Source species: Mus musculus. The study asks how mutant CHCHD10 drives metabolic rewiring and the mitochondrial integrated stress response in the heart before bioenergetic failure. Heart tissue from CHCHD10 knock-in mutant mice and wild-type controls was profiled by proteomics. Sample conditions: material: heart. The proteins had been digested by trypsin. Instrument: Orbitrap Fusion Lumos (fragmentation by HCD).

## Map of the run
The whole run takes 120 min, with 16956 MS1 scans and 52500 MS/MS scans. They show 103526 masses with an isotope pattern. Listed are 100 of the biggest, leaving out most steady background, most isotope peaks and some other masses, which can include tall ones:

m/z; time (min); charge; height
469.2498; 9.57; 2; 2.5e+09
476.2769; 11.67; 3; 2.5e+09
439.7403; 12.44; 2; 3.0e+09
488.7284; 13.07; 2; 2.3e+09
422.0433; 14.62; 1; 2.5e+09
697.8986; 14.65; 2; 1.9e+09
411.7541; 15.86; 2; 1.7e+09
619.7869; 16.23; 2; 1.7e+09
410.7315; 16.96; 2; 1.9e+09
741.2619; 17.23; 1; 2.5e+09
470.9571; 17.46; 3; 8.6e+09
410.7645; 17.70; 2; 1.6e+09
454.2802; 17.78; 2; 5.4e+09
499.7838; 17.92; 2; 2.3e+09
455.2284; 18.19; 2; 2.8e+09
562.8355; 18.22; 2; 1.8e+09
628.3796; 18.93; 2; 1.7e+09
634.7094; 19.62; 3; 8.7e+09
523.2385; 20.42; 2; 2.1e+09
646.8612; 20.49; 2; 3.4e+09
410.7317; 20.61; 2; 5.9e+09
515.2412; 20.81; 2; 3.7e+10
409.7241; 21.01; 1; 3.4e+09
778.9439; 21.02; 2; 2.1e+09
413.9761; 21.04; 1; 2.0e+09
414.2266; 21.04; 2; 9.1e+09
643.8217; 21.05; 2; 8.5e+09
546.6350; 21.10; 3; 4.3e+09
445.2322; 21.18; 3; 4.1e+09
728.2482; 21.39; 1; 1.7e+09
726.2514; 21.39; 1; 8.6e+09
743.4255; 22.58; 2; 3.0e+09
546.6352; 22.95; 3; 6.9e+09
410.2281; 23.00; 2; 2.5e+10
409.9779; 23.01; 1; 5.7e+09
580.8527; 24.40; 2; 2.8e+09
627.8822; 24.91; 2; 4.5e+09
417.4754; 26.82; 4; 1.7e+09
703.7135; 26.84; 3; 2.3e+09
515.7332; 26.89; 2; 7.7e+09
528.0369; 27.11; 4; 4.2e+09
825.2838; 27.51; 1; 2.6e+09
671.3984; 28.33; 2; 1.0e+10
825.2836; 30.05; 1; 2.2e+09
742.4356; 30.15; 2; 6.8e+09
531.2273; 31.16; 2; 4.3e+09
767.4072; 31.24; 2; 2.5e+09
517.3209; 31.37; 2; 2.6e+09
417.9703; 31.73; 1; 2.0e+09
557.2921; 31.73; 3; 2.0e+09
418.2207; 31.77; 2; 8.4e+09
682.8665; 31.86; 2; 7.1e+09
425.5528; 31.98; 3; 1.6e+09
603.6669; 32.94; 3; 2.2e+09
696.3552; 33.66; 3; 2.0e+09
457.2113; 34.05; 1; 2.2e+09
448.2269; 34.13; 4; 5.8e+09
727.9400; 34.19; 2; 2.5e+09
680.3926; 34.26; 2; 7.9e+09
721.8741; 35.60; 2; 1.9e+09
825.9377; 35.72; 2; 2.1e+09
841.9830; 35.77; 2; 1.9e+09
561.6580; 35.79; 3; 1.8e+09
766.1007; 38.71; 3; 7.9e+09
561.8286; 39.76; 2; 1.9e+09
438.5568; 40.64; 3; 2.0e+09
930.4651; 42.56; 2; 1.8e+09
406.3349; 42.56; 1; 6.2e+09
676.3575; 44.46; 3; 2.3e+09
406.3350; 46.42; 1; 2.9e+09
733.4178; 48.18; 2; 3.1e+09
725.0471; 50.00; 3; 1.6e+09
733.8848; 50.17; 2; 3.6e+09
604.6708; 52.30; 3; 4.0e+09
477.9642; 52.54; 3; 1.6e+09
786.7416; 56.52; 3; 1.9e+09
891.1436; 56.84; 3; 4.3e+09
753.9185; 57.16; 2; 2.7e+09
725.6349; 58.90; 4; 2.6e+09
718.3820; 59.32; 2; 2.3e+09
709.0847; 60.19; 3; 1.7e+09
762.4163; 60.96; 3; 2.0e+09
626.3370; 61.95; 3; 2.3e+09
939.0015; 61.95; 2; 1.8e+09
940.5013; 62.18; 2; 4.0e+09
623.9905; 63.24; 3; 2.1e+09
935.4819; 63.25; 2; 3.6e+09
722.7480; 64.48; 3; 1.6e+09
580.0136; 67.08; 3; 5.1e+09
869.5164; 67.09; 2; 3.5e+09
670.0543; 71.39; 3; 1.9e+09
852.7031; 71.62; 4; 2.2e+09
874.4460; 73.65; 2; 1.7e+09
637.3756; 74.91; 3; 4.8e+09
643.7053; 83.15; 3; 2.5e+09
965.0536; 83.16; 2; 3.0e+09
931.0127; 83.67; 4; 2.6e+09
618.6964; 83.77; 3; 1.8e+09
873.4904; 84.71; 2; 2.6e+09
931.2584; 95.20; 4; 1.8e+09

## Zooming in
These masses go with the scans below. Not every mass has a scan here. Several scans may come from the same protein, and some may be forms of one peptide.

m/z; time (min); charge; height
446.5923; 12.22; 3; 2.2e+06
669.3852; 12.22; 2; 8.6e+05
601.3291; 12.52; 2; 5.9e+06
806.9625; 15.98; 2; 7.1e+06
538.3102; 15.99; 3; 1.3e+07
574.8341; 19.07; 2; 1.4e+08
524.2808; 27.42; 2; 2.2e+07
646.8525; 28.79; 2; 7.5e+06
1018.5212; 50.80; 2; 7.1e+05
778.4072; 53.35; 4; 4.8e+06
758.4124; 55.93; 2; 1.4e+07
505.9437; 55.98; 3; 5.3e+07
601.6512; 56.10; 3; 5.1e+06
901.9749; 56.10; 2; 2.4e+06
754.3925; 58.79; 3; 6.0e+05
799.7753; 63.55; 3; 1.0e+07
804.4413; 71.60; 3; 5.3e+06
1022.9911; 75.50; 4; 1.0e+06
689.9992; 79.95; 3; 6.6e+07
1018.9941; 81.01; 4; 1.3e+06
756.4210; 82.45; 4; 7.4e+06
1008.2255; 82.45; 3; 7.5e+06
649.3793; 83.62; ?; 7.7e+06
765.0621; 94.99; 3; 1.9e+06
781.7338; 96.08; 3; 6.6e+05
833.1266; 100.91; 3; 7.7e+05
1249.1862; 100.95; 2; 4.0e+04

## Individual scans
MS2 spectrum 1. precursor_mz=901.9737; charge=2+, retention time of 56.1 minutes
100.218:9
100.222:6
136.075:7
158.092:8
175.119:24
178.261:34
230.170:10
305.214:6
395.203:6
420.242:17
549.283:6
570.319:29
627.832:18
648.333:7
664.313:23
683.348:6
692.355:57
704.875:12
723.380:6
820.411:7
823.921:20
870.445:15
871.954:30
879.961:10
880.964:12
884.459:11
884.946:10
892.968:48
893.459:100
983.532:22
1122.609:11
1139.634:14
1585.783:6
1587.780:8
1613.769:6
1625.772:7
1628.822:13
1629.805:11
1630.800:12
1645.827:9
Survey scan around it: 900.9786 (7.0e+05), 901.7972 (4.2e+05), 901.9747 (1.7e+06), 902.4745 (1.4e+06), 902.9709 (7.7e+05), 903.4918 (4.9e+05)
Peaks accounted for:
y1: 175.119
y3: 395.203
y6: 723.380
y7: 870.445
y8: 983.532
y9: 1139.634
y9^2: 570.319
y10^2: 627.832
y11^2: 692.355
b1: 420.242
b2: 549.283
b3: 664.313
b4: 820.411
b8^2: 648.333
b9^2: 704.875
b11: 1628.822
y1-17: 158.092
y9-17: 1122.609
y11-18^2: 683.348
precursor-18^2: 892.968
precursor-17^2: 893.459
Imm-Y: 136.075
cleaved tag: 305.214
Putative peptide: (tmtpro)-DEDRIFTNLYGR - secure
Source protein: NADH dehydrogenase [ubiquinone] flavoprotein 1, mitochondrial (Ndufv1, Q91YT0)

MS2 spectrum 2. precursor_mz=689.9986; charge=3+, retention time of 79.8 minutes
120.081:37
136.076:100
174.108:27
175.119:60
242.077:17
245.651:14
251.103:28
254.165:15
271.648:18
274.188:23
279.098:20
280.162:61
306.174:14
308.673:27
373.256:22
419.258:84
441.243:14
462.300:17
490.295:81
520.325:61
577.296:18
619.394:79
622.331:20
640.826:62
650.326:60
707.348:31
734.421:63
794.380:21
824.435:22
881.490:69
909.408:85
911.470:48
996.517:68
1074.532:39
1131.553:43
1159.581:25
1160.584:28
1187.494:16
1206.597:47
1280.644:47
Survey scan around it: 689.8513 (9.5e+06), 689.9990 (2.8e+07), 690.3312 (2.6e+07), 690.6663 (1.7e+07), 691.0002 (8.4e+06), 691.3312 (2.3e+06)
Peaks accounted for:
y1: 175.119
y2: 274.188
y3: 373.256
y4: 520.325
y5: 619.394
y6: 734.421
y7: 881.490
y8: 996.517
y9: 1159.581
b1: 419.258
b2: 490.295
b3: 650.326
b4: 707.348
b5: 794.380
b6: 909.408
b8: 1187.494
a2: 462.300
a3: 622.331
int. DY-28: 251.103
int. DY: 279.098
Imm-F: 120.081
Imm-Y: 136.076
y9 iso1: 1160.584
Putative peptide: (tmtpro)-NAC(cam)GSDYDFDVFVVR - secure
Source protein: NADH dehydrogenase [ubiquinone] flavoprotein 1, mitochondrial (Ndufv1, Q91YT0)

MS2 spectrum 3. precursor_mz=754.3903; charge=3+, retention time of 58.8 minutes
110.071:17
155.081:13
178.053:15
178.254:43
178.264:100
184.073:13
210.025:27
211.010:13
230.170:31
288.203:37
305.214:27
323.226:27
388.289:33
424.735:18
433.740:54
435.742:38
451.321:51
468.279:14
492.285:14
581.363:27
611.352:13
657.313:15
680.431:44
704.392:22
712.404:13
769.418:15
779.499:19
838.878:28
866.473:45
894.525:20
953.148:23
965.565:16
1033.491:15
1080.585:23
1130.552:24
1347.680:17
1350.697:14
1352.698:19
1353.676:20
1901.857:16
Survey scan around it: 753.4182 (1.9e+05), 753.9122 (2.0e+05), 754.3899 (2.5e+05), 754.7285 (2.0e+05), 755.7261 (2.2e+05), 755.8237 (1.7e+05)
Peaks accounted for:
y1: 451.321
y2: 611.352
y3: 712.404
y4: 769.418
y5: 866.473
y5^2: 433.740
b1: 468.279
b2: 581.363
b3: 680.431
b4: 779.499
b5: 894.525
b6: 965.565
b7: 1080.585
y5-18^2: 424.735
cleaved tag: 305.214
Putative peptide: (tmtpro)-YLVVN(deam)ADEGEPGTC(cam)K(tmtpro) - secure
Source protein: NADH dehydrogenase [ubiquinone] flavoprotein 1, mitochondrial (Ndufv1, Q91YT0)

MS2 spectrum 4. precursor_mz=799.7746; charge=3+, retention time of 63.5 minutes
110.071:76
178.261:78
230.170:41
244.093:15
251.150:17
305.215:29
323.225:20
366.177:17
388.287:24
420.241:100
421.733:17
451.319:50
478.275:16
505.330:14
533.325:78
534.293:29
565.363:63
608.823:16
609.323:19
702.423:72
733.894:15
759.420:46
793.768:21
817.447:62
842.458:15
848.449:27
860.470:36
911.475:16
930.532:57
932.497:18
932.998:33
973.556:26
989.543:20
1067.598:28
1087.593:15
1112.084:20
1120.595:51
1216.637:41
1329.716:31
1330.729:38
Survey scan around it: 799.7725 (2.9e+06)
Peaks accounted for:
y1: 451.319
y2: 565.363
y3: 702.423
y4: 817.447
y5: 930.532
y6: 1067.598
y13^2: 932.497
b1: 420.241
b2: 533.325
b4: 759.420
b5: 860.470
b6: 973.556
b7: 1087.593
b8: 1216.637
b9: 1329.716
b10^2: 733.894
b5-18: 842.458
a2: 505.330
precursor-17^3: 793.768
int. NE: 244.093
int. LH: 251.150
int. HLD: 366.177
Imm-H: 110.071
cleaved tag: 305.215
y13^2 iso1: 932.998
b9 iso1: 1330.729
Putative peptide: (tmtpro)-DLPETLNELHLDHNK(tmtpro) at M+1 - probable
Source protein: Biglycan (Bgn, P28653)

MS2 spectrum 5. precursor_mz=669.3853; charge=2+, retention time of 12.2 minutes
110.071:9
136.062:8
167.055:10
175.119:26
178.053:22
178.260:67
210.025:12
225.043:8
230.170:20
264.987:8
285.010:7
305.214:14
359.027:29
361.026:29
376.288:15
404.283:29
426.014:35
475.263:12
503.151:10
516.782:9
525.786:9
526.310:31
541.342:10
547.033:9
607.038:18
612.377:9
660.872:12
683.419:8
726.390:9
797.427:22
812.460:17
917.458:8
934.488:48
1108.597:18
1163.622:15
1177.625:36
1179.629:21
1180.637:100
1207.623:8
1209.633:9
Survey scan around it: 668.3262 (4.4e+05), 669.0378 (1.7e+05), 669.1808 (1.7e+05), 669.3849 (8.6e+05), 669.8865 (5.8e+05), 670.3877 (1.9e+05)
Peaks accounted for:
y1: 175.119
y4: 526.310
y6: 726.390
y7: 797.427
y8: 934.488
b1: 404.283
b2: 541.342
b3: 612.377
b4: 683.419
b5: 812.460
b6^2: 475.263
b7^2: 525.786
y8-17: 917.458
b7-18^2: 516.782
a1: 376.288
precursor-17^2: 660.872
Imm-H: 110.071
cleaved tag: 305.214
Putative peptide: (tmtpro)-VHAAEHTLR - secure
Source protein: Ubiquitin-like modifier-activating enzyme 5 (Uba5, Q8VE47)

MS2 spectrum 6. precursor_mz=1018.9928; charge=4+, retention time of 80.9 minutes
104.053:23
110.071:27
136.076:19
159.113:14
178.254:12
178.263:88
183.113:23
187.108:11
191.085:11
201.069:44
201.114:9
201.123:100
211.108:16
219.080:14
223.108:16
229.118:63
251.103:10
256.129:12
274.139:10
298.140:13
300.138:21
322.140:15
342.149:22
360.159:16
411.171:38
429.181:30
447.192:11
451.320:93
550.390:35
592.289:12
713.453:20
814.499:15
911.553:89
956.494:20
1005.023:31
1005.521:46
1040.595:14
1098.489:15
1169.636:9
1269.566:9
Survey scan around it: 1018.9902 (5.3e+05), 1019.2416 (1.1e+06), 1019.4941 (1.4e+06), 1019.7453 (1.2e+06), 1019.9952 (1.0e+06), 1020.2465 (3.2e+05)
Peaks accounted for:
y1: 451.320
y2: 550.390
y3: 713.453
y4: 814.499
y5: 911.553
y6: 1040.595
y7: 1169.636
y13^2: 956.494
y14^2: 1005.023
b2: 229.118
b3: 360.159
b4: 447.192
b2-18: 211.108
b3-18: 342.149
b4-18: 429.181
a2: 201.123
int. SV-28: 159.113
int. SV: 187.108
int. MS-28: 191.085
int. MS-18: 201.069
int. MS: 219.080
int. SY-28: 223.108
int. SY: 251.103
int. SVS-18: 256.129
int. SVS: 274.139
int. SYA: 322.140
int. PPPYH: 592.289
Imm-M: 104.053
Imm-H: 110.071
Imm-Y: 136.076
y14^2 iso1: 1005.521
Putative peptide: EVMSVSYASTNLEWLHGC(cam)PPPYHTFEEPTYVK(tmtpro) - probable
Source protein: Cytochrome c oxidase subunit 1 (Mtco1, P00397)

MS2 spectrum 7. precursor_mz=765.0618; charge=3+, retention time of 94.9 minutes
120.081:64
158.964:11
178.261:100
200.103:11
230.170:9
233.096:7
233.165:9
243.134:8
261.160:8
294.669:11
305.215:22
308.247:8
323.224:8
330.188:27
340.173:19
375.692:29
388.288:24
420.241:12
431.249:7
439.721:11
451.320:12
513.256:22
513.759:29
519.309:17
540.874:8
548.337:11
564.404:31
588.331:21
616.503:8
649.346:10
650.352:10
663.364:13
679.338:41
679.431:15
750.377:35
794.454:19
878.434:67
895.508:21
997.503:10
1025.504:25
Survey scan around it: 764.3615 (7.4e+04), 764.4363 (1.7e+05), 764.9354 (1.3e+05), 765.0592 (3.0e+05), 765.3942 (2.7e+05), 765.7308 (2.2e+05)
Peaks accounted for:
y2: 564.404
y3: 679.431
y4: 794.454
y5: 895.508
b1: 420.241
b2: 519.309
b3: 679.338
b4: 750.377
b5: 878.434
b6: 1025.504
a6: 997.503
int. AQ: 200.103
int. MT: 233.096
int. FL-28: 233.165
int. LE: 243.134
int. FL: 261.160
int. DK(tmtpro): 548.337
int. DDK(tmtpro): 663.364
Imm-F: 120.081
cleaved tag: 305.215
Putative peptide: (tmtpro)-DVC(cam)AQFLEMTDDK(tmtpro)L - secure
Source protein: WD repeat domain phosphoinositide-interacting protein 3 (Wdr45b, Q9CR39)

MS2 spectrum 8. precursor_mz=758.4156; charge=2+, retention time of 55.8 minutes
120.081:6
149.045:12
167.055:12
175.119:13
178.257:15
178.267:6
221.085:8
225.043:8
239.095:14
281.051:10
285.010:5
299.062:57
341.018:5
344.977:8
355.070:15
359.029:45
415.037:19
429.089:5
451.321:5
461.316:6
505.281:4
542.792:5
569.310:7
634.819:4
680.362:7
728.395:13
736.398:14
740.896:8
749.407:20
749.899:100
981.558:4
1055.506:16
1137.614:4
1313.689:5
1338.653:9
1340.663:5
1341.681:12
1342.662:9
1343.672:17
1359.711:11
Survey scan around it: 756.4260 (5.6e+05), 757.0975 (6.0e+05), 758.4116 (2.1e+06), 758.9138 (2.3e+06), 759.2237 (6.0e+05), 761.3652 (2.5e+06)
Peaks accounted for:
y1: 175.119
y10: 1055.506
b1: 461.316
b6^2: 505.281
b8: 1137.614
b8^2: 569.310
precursor-18^2: 749.407
precursor-17^2: 749.899
Imm-F: 120.081
Putative peptide: (tmtpro)-RGGTWFAGFGR - probable
Source protein: NADH dehydrogenase [ubiquinone] flavoprotein 1, mitochondrial (Ndufv1, Q91YT0)

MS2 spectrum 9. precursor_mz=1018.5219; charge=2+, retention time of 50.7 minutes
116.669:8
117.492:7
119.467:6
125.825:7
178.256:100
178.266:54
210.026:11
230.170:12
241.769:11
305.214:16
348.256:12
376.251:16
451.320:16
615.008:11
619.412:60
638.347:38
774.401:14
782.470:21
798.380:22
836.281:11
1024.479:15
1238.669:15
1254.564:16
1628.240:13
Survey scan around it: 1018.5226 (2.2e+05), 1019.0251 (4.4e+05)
Peaks accounted for:
y1: 451.320
y3: 619.412
y4: 782.470
y8: 1238.669
b1: 376.251
b3: 638.347
b4: 798.380
b6: 1024.479
b8: 1254.564
a1: 348.256
cleaved tag: 305.214
Putative peptide: (tmtpro)-AFDC(cam)PETEYPAK(tmtpro) - secure
Source protein: Nardilysin (Nrdc, Q8BHG1)

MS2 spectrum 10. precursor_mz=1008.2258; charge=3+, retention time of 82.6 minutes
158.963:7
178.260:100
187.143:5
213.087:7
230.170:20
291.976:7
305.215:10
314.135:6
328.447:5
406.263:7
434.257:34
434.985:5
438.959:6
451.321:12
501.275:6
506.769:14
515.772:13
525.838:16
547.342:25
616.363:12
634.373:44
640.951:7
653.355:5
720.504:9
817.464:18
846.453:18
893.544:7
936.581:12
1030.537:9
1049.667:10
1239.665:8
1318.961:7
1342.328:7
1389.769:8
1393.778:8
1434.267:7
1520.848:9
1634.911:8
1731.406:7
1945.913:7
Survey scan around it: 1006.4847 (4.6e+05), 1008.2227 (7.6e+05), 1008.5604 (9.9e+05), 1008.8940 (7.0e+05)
Peaks accounted for:
y1: 451.321
y3: 720.504
y5: 936.581
y6: 1049.667
y10: 1520.848
y11^2: 817.464
b1: 434.257
b2: 547.342
b3: 634.373
b5: 846.453
b3-18: 616.363
b7-18: 1030.537
a1: 406.263
int. PD: 213.087
int. PDT: 314.135
cleaved tag: 305.215
Putative peptide: (tmtpro)-EISPDTTLLDLQNNDISELRK(tmtpro) - secure
Source protein: Biglycan (Bgn, P28653)

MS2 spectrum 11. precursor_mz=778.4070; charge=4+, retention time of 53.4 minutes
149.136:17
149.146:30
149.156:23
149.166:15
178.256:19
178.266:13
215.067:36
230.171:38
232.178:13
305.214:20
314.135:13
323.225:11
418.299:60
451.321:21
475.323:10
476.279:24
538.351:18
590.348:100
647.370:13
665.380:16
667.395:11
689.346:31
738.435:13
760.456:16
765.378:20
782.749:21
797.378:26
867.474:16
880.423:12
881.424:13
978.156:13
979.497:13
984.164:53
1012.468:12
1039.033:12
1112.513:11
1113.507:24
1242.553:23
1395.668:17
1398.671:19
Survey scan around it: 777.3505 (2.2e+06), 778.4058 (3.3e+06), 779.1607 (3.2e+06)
Peaks accounted for:
y1: 451.321
y2: 538.351
y3: 667.395
y4: 738.435
y10^2: 867.474
y13^2: 1039.033
y15^3: 782.749
b4: 765.378
b9^2: 689.346
b11^2: 797.378
cleaved tag: 305.214
Putative peptide: (tmtpro)-MAEELRPMDTDK(tmtpro)ESMAESK(tmtpro) - probable
Source protein: Protein O-GlcNAcase (Oga, Q9EQQ9)

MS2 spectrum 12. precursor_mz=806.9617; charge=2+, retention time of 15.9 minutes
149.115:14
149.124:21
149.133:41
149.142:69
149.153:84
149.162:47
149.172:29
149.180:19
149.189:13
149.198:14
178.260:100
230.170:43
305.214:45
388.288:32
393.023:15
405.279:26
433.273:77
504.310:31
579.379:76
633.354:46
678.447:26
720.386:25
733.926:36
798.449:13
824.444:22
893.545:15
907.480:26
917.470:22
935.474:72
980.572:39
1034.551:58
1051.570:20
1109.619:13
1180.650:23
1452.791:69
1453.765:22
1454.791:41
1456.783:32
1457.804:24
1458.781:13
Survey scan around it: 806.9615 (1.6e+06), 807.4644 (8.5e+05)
Peaks accounted for:
y2: 579.379
y3: 678.447
y5: 893.545
y6: 980.572
y7: 1109.619
y8: 1180.650
b1: 433.273
b2: 504.310
b3: 633.354
b4: 720.386
b6: 935.474
b7: 1034.551
b8^2: 733.926
b6-18: 917.470
a1: 405.279
a6: 907.480
precursor-17^2: 798.449
cleaved tag: 305.214
Putative peptide: (tmtpro)-QAESSQVK(tmtpro)Q - secure
Source protein: Kininogen 2 (Kng2, A0A338P699)

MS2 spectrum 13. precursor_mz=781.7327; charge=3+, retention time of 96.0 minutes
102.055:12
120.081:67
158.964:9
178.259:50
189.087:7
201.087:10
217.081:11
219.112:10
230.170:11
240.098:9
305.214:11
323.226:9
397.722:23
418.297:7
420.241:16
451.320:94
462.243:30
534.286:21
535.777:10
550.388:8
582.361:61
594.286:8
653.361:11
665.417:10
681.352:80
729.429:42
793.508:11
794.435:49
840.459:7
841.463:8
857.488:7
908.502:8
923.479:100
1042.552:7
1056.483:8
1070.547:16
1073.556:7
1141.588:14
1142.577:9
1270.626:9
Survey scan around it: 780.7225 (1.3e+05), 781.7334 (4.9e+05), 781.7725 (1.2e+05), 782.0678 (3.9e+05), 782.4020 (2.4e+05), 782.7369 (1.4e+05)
Peaks accounted for:
y1: 451.320
y2: 582.361
y3: 729.429
y4: 857.488
y6: 1073.556
b1: 420.241
b2: 534.286
b3: 681.352
b4: 794.435
b5: 923.479
b6: 1070.547
b7: 1141.588
b8: 1270.626
y4-17: 840.459
a3: 653.361
a6: 1042.552
int. ES-28: 189.087
int. AE: 201.087
int. ES: 217.081
int. FA: 219.112
Imm-E: 102.055
Imm-F: 120.081
cleaved tag: 305.214
Putative peptide: (tmtpro)-DNFIEFAESEQFMK(tmtpro) - secure
Source protein: Kelch-like protein 31 (Klhl31, Q8BWA5)

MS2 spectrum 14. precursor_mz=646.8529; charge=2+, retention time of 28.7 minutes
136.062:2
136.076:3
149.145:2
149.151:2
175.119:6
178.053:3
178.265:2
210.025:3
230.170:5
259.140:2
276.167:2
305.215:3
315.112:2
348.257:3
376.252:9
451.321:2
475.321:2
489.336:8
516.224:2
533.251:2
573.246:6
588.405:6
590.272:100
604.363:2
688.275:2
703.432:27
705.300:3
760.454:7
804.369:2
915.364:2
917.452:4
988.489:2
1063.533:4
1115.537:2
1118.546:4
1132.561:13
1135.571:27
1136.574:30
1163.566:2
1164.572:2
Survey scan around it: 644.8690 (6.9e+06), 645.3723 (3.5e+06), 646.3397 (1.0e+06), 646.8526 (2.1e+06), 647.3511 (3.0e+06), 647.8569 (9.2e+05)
Peaks accounted for:
y1: 175.119
y2: 276.167
y4: 533.251
y5: 590.272
y6: 705.300
y7: 804.369
y8: 917.452
b1: 376.252
b2: 489.336
b3: 588.405
b4: 703.432
b5: 760.454
y2-17: 259.140
y4-17: 516.224
y5-17: 573.246
y6-17: 688.275
a1: 348.257
int. GPC(cam): 315.112
cleaved tag: 305.215
Putative peptide: (tmtpro)-ALVDGPC(cam)TR - secure
Source protein: Large ribosomal subunit protein eL14 (Rpl14, Q9CR57)

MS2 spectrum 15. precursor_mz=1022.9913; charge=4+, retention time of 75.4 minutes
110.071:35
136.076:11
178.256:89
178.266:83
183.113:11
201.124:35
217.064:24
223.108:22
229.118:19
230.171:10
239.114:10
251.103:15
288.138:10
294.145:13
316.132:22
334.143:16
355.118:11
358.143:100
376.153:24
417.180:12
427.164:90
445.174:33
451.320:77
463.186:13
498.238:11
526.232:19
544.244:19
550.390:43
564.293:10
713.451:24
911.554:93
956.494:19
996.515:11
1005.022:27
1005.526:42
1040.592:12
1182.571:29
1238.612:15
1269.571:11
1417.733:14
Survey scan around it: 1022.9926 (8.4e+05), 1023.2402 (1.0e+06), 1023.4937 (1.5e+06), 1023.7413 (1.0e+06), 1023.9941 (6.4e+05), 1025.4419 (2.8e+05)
Compared with scan 6, this peptide measures about 15.99 Da heavier. Shared peaks include scan 6's b2, y1, y2, y3, y5, y6, y13^2 and y14^2. Moved by the same mass: that scan's b3 to 376.153, b4 to 463.186.
Peaks accounted for:
y1: 451.320
y2: 550.390
y3: 713.451
y5: 911.554
y6: 1040.592
y13^2: 956.494
y14^2: 1005.022
y18^2: 1238.612
b2: 229.118
b3: 376.153
b4: 463.186
y14-17^2: 996.515
b3-18: 358.143
b4-18: 445.174
b5-18: 544.244
a2: 201.124
int. SY-28: 223.108
int. HT: 239.114
int. SY: 251.103
int. VM(ox)S-18: 316.132
int. VM(ox)S: 334.143
int. HGC(cam): 355.118
Imm-H: 110.071
Imm-Y: 136.076
y14^2 iso1: 1005.526
Putative peptide: EVM(ox)SVSYASTNLEWLHGC(cam)PPPYHTFEEPTYVK(tmtpro) - probable
Source protein: Cytochrome c oxidase subunit 1 (Mtco1, P00397)

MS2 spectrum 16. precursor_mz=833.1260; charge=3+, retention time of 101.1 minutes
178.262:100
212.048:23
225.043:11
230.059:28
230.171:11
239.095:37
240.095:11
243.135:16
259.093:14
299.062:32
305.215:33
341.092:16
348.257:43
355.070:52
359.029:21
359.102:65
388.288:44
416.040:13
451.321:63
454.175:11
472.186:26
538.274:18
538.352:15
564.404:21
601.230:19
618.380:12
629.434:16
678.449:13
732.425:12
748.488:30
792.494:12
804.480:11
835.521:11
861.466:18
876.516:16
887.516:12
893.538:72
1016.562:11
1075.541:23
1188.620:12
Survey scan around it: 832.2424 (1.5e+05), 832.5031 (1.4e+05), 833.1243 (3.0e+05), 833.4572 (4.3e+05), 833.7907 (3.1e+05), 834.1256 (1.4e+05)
Peaks accounted for:
y1: 451.321
y2: 538.352
y4: 748.488
y5: 835.521
b3: 618.380
b4: 732.425
b5: 861.466
b7-18: 1075.541
b8-18: 1188.620
a1: 348.257
cleaved tag: 305.215
Putative peptide: (tmtpro)-AEINEMTIIVEDSPLSK(tmtpro) - probable
Source protein: Kelch-like protein 31 (Klhl31, Q8BWA5)

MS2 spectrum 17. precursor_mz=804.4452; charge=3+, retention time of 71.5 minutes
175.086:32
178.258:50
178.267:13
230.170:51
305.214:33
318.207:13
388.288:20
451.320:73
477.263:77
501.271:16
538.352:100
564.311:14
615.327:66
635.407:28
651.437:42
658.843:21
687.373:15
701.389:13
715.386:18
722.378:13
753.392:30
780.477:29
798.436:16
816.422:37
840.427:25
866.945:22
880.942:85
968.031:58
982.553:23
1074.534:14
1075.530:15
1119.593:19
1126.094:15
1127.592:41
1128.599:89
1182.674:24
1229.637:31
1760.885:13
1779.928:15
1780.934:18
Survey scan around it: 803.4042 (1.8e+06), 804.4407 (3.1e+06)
Peaks accounted for:
y1: 451.320
y2: 538.352
y3: 651.437
y4: 780.477
y5: 982.553
y7: 1182.674
y14^2: 968.031
b2: 477.263
b7^2: 501.271
b9: 1229.637
b9^2: 615.327
b10^2: 658.843
b11^2: 715.386
b12^2: 816.422
b13: 1760.885
b13^2: 880.942
b4-17: 687.373
precursor-18^3: 798.436
cleaved tag: 305.214
Putative peptide: (tmtpro)-GDARPAEIDSLW(ox)EISK(tmtpro) - probable
Source protein: NADH dehydrogenase [ubiquinone] flavoprotein 1, mitochondrial (Ndufv1, Q91YT0)

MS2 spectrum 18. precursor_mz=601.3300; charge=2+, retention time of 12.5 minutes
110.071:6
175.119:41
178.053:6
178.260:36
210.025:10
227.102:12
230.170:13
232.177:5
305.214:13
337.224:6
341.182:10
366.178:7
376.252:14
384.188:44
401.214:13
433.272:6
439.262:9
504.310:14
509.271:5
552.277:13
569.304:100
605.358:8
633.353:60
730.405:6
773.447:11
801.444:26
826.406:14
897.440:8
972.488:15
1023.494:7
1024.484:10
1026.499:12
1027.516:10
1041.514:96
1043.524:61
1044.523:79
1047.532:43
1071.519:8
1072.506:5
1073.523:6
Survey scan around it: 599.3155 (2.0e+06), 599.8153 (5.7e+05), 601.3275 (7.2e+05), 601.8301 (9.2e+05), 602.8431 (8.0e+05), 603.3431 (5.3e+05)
Peaks accounted for:
y1: 175.119
y3: 401.214
y5: 569.304
y8: 826.406
b1: 376.252
b2: 433.272
b3: 504.310
b4: 633.353
b5: 730.405
b6: 801.444
y3-17: 384.188
y5-17: 552.277
a4: 605.358
a6: 773.447
int. EP: 227.102
cleaved tag: 305.214
Putative peptide: (tmtpro)-AGAEPAPER - secure
Source protein: Kininogen 2 (Kng2, A0A338P699)

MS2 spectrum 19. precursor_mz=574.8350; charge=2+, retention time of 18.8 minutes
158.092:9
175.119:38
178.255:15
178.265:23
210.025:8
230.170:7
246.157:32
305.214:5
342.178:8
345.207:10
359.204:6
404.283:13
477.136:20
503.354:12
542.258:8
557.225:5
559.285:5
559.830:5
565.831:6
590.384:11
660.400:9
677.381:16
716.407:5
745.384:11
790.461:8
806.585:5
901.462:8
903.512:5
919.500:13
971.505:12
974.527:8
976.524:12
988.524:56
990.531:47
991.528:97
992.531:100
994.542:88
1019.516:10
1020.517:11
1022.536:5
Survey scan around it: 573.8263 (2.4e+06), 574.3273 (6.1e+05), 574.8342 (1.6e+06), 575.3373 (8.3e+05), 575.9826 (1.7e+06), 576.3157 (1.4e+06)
Peaks accounted for:
y1: 175.119
y2: 246.157
y5: 559.285
y7: 745.384
b1: 404.283
b2: 503.354
b3: 590.384
b6: 903.512
y1-17: 158.092
y5-17: 542.258
precursor-18^2: 565.831
cleaved tag: 305.214
Putative peptide: (tmtpro)-VVSPSEAR - probable
Source protein: Mitofusin-1 (Mfn1, Q811U4)

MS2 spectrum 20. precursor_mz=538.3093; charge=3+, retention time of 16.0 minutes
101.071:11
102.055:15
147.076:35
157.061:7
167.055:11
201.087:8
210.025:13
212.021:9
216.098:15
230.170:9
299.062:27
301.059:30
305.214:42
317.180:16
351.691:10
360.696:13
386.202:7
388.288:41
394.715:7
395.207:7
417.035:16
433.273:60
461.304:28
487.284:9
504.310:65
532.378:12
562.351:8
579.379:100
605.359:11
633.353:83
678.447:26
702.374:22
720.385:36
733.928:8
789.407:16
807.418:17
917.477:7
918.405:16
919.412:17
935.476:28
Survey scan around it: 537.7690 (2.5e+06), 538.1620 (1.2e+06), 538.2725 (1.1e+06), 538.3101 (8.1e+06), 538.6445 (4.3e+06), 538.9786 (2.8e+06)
Same neutral mass as scan 12, in a different charge state and at about the same time. Recurring here: that scan's b1, b2, b3, b4, b6, b8^2, y2 and y3.
Peaks accounted for:
y1: 147.076
y2: 579.379
y3: 678.447
b1: 433.273
b2: 504.310
b3: 633.353
b4: 720.385
b5: 807.418
b6: 935.476
b8^2: 733.928
y2-17: 562.351
b2-17: 487.284
b4-18: 702.374
b5-18: 789.407
a3: 605.359
int. AE: 201.087
int. SQ: 216.098
int. VK(tmtpro): 532.378
Imm-Q: 101.071
Imm-E: 102.055
cleaved tag: 305.214
Putative peptide: (tmtpro)-QAESSQVK(tmtpro)Q - secure
Source protein: Kininogen 2 (Kng2, A0A338P699)

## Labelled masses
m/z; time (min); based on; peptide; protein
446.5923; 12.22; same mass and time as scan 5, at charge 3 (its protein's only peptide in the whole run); (tmtpro)-VHAAEHTLR; Uba5 (rests on one peptide)
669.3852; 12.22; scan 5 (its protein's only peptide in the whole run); (tmtpro)-VHAAEHTLR; Uba5 (rests on one peptide)
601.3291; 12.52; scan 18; (tmtpro)-AGAEPAPER; Kng2
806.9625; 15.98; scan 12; (tmtpro)-QAESSQVK(tmtpro)Q; Kng2
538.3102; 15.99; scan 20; (tmtpro)-QAESSQVK(tmtpro)Q; Kng2
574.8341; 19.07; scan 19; (tmtpro)-VVSPSEAR; Mfn1
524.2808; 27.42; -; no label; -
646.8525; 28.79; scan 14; (tmtpro)-ALVDGPC(cam)TR; Rpl14
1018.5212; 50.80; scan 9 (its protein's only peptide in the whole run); (tmtpro)-AFDC(cam)PETEYPAK(tmtpro); Nrdc (rests on one peptide)
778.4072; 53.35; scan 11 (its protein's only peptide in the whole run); (tmtpro)-MAEELRPMDTDK(tmtpro)ESMAESK(tmtpro); Oga (rests on one peptide)
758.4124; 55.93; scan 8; (tmtpro)-RGGTWFAGFGR; Ndufv1
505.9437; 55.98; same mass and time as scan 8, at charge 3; (tmtpro)-RGGTWFAGFGR; Ndufv1
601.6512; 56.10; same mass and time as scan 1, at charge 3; (tmtpro)-DEDRIFTNLYGR; Ndufv1
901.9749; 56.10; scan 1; (tmtpro)-DEDRIFTNLYGR; Ndufv1
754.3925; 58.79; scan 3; (tmtpro)-YLVVN(deam)ADEGEPGTC(cam)K(tmtpro); Ndufv1
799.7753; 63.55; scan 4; (tmtpro)-DLPETLNELHLDHNK(tmtpro) at M+1; Bgn
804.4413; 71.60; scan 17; (tmtpro)-GDARPAEIDSLW(ox)EISK(tmtpro); Ndufv1
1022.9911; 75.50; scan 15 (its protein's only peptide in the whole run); EVM(ox)SVSYASTNLEWLHGC(cam)PPPYHTFEEPTYVK(tmtpro); Mtco1 (rests on one peptide)
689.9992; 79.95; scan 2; (tmtpro)-NAC(cam)GSDYDFDVFVVR; Ndufv1
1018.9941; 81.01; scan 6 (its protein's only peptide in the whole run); EVMSVSYASTNLEWLHGC(cam)PPPYHTFEEPTYVK(tmtpro); Mtco1 (rests on one peptide)
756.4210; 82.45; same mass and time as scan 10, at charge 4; (tmtpro)-EISPDTTLLDLQNNDISELRK(tmtpro); Bgn
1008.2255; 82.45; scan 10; (tmtpro)-EISPDTTLLDLQNNDISELRK(tmtpro); Bgn
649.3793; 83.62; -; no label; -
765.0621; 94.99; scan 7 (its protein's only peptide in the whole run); (tmtpro)-DVC(cam)AQFLEMTDDK(tmtpro)L; Wdr45b (rests on one peptide)
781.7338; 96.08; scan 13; (tmtpro)-DNFIEFAESEQFMK(tmtpro); Klhl31
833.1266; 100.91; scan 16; (tmtpro)-AEINEMTIIVEDSPLSK(tmtpro); Klhl31
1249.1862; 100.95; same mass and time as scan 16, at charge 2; (tmtpro)-AEINEMTIIVEDSPLSK(tmtpro); Klhl31

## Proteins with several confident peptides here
- Scans 1, 2, 3, 8 and 17: 5 peptides of NADH dehydrogenase [ubiquinone] flavoprotein 1, mitochondrial (Ndufv1, Q91YT0). These scans cover residues 37-48, 112-126, 185-199, 257-267 and 402-417 of its 464 residues.
- Scans 4 and 10: 2 peptides of Biglycan (Bgn, P28653). These scans cover residues 88-108 and 227-241 of its 369 residues.
- Scans 12, 18 and 20: 2 peptides of Kininogen 2 (Kng2, A0A338P699). These scans cover residues 120-137 of its 137 residues.
- Scans 13 and 16: 2 peptides of Kelch-like protein 31 (Klhl31, Q8BWA5). These scans cover residues 13-29 and 197-210 of its 634 residues.